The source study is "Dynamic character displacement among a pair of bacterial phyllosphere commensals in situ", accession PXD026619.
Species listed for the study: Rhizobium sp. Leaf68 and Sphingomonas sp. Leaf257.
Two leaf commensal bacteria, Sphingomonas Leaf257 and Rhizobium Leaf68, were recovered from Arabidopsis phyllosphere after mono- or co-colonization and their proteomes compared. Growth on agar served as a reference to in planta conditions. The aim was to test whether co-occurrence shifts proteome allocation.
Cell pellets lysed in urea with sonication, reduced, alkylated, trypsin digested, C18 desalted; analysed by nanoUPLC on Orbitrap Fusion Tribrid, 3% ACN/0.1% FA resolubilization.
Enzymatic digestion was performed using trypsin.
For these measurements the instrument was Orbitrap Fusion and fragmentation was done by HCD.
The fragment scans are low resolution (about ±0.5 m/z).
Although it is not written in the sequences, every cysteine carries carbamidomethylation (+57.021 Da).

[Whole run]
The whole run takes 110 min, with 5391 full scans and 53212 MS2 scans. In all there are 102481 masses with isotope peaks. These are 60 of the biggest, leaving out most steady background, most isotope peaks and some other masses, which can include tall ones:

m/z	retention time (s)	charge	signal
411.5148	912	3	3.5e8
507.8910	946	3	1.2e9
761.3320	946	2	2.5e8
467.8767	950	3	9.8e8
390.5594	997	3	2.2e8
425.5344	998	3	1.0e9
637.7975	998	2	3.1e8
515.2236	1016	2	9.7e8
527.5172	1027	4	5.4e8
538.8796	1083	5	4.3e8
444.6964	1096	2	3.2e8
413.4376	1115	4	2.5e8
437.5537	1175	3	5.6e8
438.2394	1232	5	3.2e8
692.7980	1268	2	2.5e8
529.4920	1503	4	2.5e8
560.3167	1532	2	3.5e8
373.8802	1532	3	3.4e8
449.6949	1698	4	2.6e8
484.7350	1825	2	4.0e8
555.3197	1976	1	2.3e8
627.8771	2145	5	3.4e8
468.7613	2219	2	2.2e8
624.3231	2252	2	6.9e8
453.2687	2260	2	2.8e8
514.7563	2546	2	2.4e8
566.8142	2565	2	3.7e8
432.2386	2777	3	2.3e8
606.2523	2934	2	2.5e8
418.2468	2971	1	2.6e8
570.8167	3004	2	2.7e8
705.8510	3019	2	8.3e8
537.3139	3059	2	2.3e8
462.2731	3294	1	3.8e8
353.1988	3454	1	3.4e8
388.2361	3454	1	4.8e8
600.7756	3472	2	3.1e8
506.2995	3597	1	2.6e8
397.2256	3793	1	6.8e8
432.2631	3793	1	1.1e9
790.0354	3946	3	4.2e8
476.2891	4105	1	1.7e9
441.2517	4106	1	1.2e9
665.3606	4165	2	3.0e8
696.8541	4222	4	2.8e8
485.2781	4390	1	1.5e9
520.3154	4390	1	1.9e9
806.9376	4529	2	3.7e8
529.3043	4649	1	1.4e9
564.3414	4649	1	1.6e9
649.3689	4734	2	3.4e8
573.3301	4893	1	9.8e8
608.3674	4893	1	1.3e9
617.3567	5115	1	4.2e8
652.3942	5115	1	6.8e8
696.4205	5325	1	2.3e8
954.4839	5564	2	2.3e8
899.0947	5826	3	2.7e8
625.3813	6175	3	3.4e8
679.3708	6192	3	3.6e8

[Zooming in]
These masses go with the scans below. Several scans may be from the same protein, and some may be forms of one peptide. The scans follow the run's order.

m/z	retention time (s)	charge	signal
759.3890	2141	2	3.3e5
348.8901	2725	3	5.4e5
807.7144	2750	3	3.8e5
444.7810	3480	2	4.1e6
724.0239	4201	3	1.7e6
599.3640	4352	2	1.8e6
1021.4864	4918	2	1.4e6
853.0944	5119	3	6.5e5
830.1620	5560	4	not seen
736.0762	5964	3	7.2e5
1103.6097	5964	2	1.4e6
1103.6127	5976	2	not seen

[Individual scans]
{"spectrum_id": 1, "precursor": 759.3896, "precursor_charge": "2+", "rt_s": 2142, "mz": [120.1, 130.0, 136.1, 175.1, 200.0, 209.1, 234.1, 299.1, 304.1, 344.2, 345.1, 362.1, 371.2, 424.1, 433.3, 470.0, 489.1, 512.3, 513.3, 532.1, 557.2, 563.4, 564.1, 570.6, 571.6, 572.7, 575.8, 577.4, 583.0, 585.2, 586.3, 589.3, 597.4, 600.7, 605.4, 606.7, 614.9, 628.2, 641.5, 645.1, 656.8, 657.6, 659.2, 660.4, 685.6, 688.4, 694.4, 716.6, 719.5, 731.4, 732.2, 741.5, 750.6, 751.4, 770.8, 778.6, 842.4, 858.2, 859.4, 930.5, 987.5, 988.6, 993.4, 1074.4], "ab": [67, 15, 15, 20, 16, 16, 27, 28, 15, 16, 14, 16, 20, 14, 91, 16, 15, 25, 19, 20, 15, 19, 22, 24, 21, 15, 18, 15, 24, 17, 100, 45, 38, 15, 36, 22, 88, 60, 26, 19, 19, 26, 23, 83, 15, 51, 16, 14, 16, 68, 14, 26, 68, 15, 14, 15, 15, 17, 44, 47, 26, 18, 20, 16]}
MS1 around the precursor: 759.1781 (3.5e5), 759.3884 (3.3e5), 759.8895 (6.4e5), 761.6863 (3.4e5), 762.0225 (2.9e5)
What each peak is: immonium F 120.1 | y1-NH3 130.0 | y2 234.1 | y3-H2O 344.2 | y3 362.1 | y4 433.3 | y13++ 586.3 | y6 589.3 | y14++ 614.9 | b8 659.2 | y7 660.4 | y15++ 688.4 | y8 731.4 | y8 isotope 732.2 | p-H2O++ 750.6 | y9-NH3 842.4 | y9 859.4 | y10 930.5 | y11 987.5 | y11 isotope 988.6 | y12 1074.4
Putative IDs:
  AAFGPSGAQAAGVAQSK - 0.99

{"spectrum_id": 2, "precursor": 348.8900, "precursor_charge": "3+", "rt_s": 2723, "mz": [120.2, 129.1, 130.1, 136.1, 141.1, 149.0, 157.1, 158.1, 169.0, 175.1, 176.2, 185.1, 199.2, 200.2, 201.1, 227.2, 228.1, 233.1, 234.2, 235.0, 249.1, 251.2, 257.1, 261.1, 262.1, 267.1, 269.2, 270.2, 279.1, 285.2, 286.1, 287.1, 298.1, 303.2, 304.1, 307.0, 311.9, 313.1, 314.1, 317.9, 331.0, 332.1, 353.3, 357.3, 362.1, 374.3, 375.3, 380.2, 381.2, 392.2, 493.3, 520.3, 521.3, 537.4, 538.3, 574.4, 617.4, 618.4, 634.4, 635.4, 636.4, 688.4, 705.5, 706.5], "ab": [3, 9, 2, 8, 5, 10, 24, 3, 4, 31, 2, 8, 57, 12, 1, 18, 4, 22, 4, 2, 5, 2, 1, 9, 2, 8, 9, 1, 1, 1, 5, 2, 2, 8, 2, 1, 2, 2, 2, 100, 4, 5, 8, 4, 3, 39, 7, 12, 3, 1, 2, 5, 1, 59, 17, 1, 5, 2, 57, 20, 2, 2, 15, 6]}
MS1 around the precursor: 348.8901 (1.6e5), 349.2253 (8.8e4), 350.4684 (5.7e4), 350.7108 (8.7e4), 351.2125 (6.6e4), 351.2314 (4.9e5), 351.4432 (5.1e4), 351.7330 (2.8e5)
What each peak is: immonium Y 136.1 | y1-H2O 157.1 | y1 175.1 | a2 199.2 | b2 227.2 | y4++ 269.2 | y2 303.2 | y5++ 317.9 | y6++ 353.3 | y3-NH3 357.3 | y3 374.3 | y3 isotope 375.3 | y4-NH3 520.3 | y4-NH3 isotope 521.3 | y4 537.4 | y4 isotope 538.3 | y5 634.4 | y5 isotope 635.4 | y6 705.5 | y6 isotope 706.5
Putative IDs:
  LLLAPYAKR - 0.99

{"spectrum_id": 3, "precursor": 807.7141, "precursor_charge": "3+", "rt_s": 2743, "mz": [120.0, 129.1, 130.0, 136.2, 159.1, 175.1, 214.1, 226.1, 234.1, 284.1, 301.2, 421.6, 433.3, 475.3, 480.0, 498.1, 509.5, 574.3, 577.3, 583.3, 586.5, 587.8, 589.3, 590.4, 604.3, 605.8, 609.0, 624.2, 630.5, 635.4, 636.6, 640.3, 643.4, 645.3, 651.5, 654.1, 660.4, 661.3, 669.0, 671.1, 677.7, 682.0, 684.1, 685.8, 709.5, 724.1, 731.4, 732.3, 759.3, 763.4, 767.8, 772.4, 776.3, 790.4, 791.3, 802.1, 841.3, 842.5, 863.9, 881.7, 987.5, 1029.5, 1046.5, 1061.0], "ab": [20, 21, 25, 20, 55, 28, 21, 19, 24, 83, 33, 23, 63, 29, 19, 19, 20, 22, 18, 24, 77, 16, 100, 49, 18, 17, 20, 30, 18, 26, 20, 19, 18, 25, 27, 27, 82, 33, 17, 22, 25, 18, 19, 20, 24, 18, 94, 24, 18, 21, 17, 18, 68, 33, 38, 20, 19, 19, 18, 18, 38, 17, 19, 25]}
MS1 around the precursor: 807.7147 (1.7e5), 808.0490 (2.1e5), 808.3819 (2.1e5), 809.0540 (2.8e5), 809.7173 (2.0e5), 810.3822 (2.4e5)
Relative to scan 1, this peptide measures about 903.36 Da heavier. The peaks in common include that scan's y2, y4, y6, y7, y8, y11 and y13++.
What each peak is: immonium F 120.0 | y1-H2O 129.1 | immonium W 159.1 | y2 234.1 | b2-NH3 284.1 | b2 301.2 | y4 433.3 | y13++ 586.5 | y6 589.3 | y6 isotope 590.4 | y7-NH3 or b5-H2O 643.4 | y7 660.4 | y16++ 724.1 | y8 731.4 | y8 isotope 732.3 | b6-NH3 or y17++ 759.3 | b6 776.3 | p-H2O+++ 802.1 | b17++ 881.7 | y11 987.5 | b9-NH3 1029.5 | b9 1046.5 | y22++ 1061.0
Putative IDs:
  WNCEADKAAFGPSGAQAAGVAQSK - 0.99

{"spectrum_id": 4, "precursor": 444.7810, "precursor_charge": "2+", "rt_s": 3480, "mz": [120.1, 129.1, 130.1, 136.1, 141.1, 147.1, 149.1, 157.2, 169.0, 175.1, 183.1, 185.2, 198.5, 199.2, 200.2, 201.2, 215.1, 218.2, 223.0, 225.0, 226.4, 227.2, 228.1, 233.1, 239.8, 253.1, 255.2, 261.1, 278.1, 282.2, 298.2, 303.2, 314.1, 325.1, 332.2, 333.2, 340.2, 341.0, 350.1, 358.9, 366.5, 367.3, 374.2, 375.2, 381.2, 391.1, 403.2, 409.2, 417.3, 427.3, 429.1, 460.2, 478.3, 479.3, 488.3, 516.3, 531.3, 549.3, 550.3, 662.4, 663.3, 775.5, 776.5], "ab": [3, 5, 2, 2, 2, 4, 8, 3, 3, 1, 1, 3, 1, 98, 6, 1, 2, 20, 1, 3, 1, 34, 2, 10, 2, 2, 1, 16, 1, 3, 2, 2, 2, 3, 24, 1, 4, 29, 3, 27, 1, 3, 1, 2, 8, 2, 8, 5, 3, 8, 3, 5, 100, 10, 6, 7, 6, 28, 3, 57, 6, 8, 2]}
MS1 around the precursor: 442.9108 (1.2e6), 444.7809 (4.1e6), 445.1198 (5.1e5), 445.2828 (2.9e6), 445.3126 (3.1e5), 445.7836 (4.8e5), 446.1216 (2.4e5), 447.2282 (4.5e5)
Compared with scan 2, this peptide measures about 156.10 Da lighter. Recurring here: that scan's b2. Moved by the same mass: that scan's y2 to 147.1 (y1 here), y3 to 218.2 (y2 here), y4 to 381.2 (y3 here), y5 to 478.3 (y4 here), y6 to 549.3 (y5 here).
What each peak is: y1-H2O 129.1 | immonium Y 136.1 | y1 147.1 | a2 199.2 | y2 218.2 | b2 227.2 | y6++ 332.2 | b3 340.2 | y3 381.2 | y4-H2O 460.2 | y4 478.3 | y4 isotope 479.3 | y5-H2O 531.3 | y5 549.3 | y5 isotope 550.3 | y6 662.4 | y6 isotope 663.3 | y7 775.5 | y7 isotope 776.5
Putative IDs:
  LLLAPYAK - 0.99

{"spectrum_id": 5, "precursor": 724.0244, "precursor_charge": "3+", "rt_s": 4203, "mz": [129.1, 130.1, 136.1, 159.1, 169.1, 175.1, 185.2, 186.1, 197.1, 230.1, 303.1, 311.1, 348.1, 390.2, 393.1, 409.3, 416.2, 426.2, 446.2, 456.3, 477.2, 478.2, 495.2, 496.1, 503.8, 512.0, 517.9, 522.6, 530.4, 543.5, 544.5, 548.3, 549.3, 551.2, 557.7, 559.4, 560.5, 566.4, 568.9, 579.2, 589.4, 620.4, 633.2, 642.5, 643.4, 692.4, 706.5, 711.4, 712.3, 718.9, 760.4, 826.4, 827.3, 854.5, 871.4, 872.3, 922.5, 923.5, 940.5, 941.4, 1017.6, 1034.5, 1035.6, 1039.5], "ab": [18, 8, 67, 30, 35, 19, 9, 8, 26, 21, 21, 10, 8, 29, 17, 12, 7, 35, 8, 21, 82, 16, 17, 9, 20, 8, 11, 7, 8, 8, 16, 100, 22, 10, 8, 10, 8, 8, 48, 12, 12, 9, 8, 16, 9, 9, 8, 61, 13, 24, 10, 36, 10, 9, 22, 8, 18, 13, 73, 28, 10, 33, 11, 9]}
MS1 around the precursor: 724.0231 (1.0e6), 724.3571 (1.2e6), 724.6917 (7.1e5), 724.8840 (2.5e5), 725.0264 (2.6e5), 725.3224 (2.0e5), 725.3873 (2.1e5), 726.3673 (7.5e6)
What each peak is: immonium Y 136.1 | immonium W 159.1 | y1 175.1 | b2 230.1 | y3 303.1 | y4 390.2 | b4 456.3 | y5 477.2 | y5 isotope 478.2 | b8++ 517.9 | y6-H2O 530.4 | y6 548.3 | y6 isotope 549.3 | b9++ 566.4 | y11++ 568.9 | b5 642.5 | y7 711.4 | y7 isotope 712.3 | y8 826.4 | y8 isotope 827.3 | b7 871.4 | b7 isotope 872.3 | y9 940.5 | y9 isotope 941.4 | b8 1034.5 | b8 isotope 1035.6 | y10 1039.5
Putative IDs:
  KTLLWDNYPVNDYASSAGR - 0.99

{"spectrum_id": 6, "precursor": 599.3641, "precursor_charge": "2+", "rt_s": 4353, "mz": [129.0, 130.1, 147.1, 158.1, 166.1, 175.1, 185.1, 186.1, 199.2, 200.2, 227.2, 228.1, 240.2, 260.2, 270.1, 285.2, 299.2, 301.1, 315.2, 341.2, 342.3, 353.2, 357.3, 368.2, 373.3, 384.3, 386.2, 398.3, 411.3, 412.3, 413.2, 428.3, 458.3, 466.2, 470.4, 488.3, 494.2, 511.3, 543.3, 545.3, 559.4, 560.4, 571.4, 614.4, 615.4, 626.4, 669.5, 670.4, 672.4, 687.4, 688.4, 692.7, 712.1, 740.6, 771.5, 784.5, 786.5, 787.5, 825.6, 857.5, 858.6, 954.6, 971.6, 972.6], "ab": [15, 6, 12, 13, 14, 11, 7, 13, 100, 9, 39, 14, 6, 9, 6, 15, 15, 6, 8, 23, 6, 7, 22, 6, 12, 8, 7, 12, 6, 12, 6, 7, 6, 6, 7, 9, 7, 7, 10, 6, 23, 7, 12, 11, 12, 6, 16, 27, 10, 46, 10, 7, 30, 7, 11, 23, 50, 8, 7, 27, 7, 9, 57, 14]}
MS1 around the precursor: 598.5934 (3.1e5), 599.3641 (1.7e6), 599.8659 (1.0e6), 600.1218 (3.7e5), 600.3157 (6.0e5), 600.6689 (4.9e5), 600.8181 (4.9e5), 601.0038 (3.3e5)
What each peak is: y1-H2O 129.0 | y1 147.1 | a2 199.2 | b2 227.2 | y2 260.2 | b3 341.2 | y3 373.3 | a4 384.3 | b4 412.3 | y4 488.3 | b5-NH3 494.2 | b5 511.3 | y5 559.4 | y5 isotope 560.4 | y6 687.4 | y6 isotope 688.4 | y7 786.5 | y7 isotope 787.5 | b8 825.6 | y8 857.5 | y8 isotope 858.6 | y9-NH3 954.6 | y9 971.6 | y9 isotope 972.6
Putative IDs:
  LLNAVQADLLK - 0.99

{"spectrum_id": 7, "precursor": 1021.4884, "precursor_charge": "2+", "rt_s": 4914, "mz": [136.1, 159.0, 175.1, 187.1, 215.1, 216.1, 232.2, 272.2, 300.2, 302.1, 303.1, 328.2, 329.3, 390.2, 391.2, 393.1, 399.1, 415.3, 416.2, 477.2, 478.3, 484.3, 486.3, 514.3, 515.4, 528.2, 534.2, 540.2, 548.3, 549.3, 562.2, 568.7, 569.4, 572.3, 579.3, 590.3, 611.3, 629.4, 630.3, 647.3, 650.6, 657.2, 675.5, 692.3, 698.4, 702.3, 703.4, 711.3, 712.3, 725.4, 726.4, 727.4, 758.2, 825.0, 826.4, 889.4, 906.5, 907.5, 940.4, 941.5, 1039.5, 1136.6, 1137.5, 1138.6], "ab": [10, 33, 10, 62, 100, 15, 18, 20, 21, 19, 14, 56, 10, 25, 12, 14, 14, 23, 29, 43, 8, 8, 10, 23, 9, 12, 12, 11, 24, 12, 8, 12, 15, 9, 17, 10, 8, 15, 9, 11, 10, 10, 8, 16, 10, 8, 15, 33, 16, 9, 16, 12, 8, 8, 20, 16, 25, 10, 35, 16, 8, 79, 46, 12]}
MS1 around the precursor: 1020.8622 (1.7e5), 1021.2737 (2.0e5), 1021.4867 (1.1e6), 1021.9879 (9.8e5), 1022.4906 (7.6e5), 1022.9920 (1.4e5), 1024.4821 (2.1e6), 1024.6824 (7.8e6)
Against scan 5, the neutral mass is about 128.09 Da lighter. Recurring here: scan 5's y1, y4, y5, y6, y7, y8, y9 and y10. Shifted by that mass: scan 5's b4 to 328.2 (b3 here), b5 to 514.3 (b4 here), b8 to 906.5 (b7 here).
What each peak is: immonium Y 136.1 | immonium W 159.0 | y1 175.1 | a2 187.1 | b2 215.1 | y2 232.2 | a3 300.2 | b3 328.2 | y4 390.2 | y5 477.2 | y5 isotope 478.3 | a4 486.3 | b4 514.3 | b4 isotope 515.4 | y6 548.3 | y6 isotope 549.3 | b5-H2O 611.3 | b5 629.4 | y7 711.3 | y7 isotope 712.3 | b6-H2O 725.4 | b6-NH3 726.4 | y8 826.4 | b7-NH3 889.4 | b7 906.5 | b7 isotope 907.5 | y9 940.4 | y9 isotope 941.5 | y10 1039.5 | y11 1136.6 | y11 isotope 1137.5
Putative IDs:
  TLLWDNYPVNDYASSAGR - 0.99

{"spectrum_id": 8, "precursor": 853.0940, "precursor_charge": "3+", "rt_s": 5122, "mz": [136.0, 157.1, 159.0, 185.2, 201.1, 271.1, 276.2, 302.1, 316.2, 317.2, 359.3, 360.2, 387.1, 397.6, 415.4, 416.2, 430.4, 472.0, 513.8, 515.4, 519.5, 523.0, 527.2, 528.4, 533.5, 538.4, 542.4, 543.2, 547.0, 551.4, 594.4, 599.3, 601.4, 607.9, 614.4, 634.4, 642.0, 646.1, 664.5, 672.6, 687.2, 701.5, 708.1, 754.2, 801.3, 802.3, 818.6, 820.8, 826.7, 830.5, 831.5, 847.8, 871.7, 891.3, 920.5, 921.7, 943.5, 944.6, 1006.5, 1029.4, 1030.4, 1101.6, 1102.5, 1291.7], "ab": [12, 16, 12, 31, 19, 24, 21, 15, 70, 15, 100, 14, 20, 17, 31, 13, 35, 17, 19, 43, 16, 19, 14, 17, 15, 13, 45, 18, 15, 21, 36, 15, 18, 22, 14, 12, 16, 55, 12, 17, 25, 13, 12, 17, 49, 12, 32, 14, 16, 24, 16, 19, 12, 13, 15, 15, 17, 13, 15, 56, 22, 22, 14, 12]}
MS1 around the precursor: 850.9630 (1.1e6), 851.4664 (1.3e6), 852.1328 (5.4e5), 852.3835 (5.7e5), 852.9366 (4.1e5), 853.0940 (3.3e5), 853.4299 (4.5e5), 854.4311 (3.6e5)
What each peak is: y1-H2O 157.1 | y3 359.3 | y3 isotope 360.2 | y4 430.4 | y9++ 515.4 | b10++ 523.0 | b5 527.2 | y5-NH3 or b11-H2O++ 542.4 | b11++ 551.4 | b12++ 607.9 | b6 614.4 | b13++ 664.5 | y12++ 672.6 | y6 687.2 | b7 701.5 | b14++ 708.1 | y7 801.3 | y7 isotope 802.3 | b8 830.5 | b8 isotope 831.5 | b9 943.5 | b9 isotope 944.6 | y9 1029.4 | y9 isotope 1030.4 | b11 1101.6 | b11 isotope 1102.5
Putative IDs:
  REAGLSSELTGILSNPMNQEAPSR - 0.99

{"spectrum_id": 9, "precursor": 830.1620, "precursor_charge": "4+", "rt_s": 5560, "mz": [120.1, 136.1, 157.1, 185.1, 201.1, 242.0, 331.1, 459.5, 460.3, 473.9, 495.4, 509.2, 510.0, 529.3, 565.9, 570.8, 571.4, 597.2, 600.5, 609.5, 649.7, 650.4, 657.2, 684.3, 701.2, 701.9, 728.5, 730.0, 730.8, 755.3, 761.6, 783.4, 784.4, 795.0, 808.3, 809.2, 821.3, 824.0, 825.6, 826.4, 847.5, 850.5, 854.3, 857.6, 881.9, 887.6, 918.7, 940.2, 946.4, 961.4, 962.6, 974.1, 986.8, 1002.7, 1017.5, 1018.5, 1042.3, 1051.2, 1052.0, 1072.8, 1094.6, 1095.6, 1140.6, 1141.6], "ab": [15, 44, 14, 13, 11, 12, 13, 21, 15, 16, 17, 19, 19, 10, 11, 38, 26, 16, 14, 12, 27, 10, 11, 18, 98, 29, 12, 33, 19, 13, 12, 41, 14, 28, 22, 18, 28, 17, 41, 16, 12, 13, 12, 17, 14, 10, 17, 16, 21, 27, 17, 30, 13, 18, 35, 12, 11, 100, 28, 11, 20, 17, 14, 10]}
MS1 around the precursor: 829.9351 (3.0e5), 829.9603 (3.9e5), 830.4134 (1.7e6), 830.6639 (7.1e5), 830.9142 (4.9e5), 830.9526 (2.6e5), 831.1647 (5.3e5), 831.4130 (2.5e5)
What each peak is: immonium F 120.1 | immonium Y 136.1 | b8++ 473.9 | b9++ or a5 509.2 | y4 529.3 | b10++ 565.9 | y10++ 570.8 | y5 600.5 | b11++ 609.5 | b6 684.3 | y19+++ 701.2 | y6 728.5 | y20+++ 730.0 | b7 783.4 | b7 isotope 784.4 | y7 857.6 | y15++ 881.9 | b8 946.4 | y17++ 974.1 | y18++ 1002.7 | b9 1017.5 | b9 isotope 1018.5 | y19++ 1051.2 | y20++ 1094.6 | y10 1140.6 | y10 isotope 1141.6
Putative IDs:
  ANHVDFVYAISPGPSICFSDPADEQALLRK - 0.99

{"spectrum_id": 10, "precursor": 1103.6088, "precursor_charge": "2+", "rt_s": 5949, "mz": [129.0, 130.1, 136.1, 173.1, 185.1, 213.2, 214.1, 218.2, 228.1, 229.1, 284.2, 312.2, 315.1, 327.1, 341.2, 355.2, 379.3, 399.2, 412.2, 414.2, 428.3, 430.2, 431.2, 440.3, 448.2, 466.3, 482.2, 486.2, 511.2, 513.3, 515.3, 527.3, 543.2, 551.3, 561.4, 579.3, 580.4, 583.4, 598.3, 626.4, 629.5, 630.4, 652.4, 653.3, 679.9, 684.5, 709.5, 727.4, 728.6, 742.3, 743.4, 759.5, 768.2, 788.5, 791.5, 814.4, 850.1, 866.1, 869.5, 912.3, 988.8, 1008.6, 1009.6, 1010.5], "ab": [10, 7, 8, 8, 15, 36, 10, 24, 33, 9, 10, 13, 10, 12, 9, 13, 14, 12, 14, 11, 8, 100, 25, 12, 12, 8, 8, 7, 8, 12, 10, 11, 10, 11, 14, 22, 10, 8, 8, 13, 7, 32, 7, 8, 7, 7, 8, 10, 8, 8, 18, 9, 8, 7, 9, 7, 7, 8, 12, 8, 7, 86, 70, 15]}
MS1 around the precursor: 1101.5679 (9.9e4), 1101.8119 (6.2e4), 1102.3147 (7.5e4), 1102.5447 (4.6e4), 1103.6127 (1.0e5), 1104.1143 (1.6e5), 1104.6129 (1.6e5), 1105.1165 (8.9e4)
What each peak is: y1-H2O 129.0 | a2 185.1 | b2 213.2 | y2 218.2 | a3 284.2 | b3 312.2 | y4-H2O 412.2 | y4 430.2 | y4 isotope 431.2 | b4 440.3 | y5 543.2 | a5 598.3 | b5 626.4 | y6 630.4 | y13-H2O++ 652.4 | b6-H2O 709.5 | b6 727.4 | y7 743.4 | y8 814.4 | y10 1008.6 | y10 isotope 1009.6
Putative IDs:
  IVVQWTGTDVVPPAISIPDAK - 0.99

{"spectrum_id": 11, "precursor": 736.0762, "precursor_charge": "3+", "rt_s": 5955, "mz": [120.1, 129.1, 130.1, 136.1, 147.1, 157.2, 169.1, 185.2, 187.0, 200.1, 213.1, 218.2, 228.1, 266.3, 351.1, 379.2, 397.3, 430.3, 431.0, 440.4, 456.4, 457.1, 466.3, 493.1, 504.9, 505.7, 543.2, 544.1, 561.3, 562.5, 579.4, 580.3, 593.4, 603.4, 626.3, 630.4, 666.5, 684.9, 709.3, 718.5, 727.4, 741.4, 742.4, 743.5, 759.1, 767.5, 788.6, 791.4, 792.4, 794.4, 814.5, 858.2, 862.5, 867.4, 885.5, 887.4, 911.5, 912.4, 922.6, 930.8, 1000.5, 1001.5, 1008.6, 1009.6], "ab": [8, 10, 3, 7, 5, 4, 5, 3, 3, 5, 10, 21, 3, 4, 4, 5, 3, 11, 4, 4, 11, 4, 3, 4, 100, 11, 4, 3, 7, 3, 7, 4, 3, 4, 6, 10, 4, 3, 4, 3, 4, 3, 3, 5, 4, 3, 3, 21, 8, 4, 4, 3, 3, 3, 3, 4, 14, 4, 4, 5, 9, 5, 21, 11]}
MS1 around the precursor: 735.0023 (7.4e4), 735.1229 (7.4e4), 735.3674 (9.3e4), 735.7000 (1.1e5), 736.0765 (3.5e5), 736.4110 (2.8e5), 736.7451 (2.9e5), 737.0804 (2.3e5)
Same neutral mass as scan 10, in a different charge state and at about the same time. Shared peaks include scan 10's b5, b6, y2, y4, y6, y7, y8 and y10.
What each peak is: y1-H2O 129.1 | y1 147.1 | a2 185.2 | b2 213.1 | y2 218.2 | y4 430.3 | b4 440.4 | y9++ 456.4 | y10++ 504.9 | b5 626.3 | y6 630.4 | b6 727.4 | y7 743.5 | y16++ 791.4 | y8 814.5 | b8 885.5 | y9 911.5 | y9 isotope 912.4 | b9 1000.5 | b9 isotope 1001.5 | y10 1008.6 | y10 isotope 1009.6
Putative IDs:
  IVVQWTGTDVVPPAISIPDAK - 0.99

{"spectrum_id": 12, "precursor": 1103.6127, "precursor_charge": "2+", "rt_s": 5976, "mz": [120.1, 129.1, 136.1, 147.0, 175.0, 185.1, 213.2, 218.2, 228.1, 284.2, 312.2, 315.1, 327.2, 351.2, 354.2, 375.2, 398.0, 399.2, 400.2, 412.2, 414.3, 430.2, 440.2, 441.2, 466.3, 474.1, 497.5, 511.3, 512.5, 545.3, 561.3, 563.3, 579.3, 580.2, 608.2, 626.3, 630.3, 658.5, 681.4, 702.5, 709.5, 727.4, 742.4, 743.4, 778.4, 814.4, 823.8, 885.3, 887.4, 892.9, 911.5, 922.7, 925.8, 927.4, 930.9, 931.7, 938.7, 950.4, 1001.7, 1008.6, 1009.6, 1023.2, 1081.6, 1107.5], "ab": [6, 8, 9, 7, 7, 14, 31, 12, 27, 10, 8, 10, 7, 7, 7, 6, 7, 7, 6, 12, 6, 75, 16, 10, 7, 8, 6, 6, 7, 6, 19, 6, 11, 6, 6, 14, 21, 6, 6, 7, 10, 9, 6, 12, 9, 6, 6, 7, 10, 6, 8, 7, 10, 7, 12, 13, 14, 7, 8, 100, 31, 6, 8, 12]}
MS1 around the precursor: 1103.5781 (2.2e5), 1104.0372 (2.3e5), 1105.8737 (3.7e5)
Same neutral mass as scan 11, at another charge and at about the same time. The peaks in common include that scan's y1, y2, y4, y6, y7, y8, y9 and y10.
What each peak is: y1-H2O 129.1 | y1 147.0 | a2 185.1 | b2 213.2 | y2 218.2 | a3 284.2 | b3 312.2 | y3-H2O 315.1 | y4-H2O or a4 412.2 | y4 430.2 | b4 440.2 | b5 626.3 | y6 630.3 | b6-H2O 709.5 | b6 727.4 | y7 743.4 | y8 814.4 | b8 885.3 | y9 911.5 | y10 1008.6 | y10 isotope 1009.6 | b10-H2O 1081.6 | y11 1107.5
Putative IDs:
  IVVQWTGTDVVPPAISIPDAK - 0.99

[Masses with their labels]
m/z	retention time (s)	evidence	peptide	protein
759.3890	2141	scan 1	AAFGPSGAQAAGVAQSK	Beta-N-acetylglucosaminidase (A0A7Y7QST1)
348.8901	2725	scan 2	LLLAPYAKR	Beta-N-acetylglucosaminidase (A0A7Y7QST1)
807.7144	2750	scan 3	WNCEADKAAFGPSGAQAAGVAQSK	Beta-N-acetylglucosaminidase (A0A7Y7QST1)
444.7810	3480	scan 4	LLLAPYAK	Beta-N-acetylglucosaminidase (A0A7Y7QST1)
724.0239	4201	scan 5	KTLLWDNYPVNDYASSAGR	Beta-N-acetylglucosaminidase (A0A7Y7QST1)
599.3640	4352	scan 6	LLNAVQADLLK	Beta-N-acetylglucosaminidase (A0A7Y7QST1)
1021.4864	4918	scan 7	TLLWDNYPVNDYASSAGR	Beta-N-acetylglucosaminidase (A0A7Y7QST1)
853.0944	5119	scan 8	REAGLSSELTGILSNPMNQEAPSR	Beta-N-acetylglucosaminidase (A0A7Y7QST1)
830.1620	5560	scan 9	ANHVDFVYAISPGPSICFSDPADEQALLRK	Beta-N-acetylglucosaminidase (A0A7Y7QST1)
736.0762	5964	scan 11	IVVQWTGTDVVPPAISIPDAK	Beta-N-acetylglucosaminidase (A0A7Y7QST1)
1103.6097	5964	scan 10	IVVQWTGTDVVPPAISIPDAK	Beta-N-acetylglucosaminidase (A0A7Y7QST1)
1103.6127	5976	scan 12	IVVQWTGTDVVPPAISIPDAK	Beta-N-acetylglucosaminidase (A0A7Y7QST1)

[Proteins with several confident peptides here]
- Scans 1, 2, 3, 4, 5, 6, 7, 8, 9, 10, 11 and 12: 10 peptides of Beta-N-acetylglucosaminidase (HKX05_08170, A0A7Y7QST1, Sphingomonas sanguinis). These scans cover residues 245-274, 298-332, 367-387 and 396-446 of its 649 residues.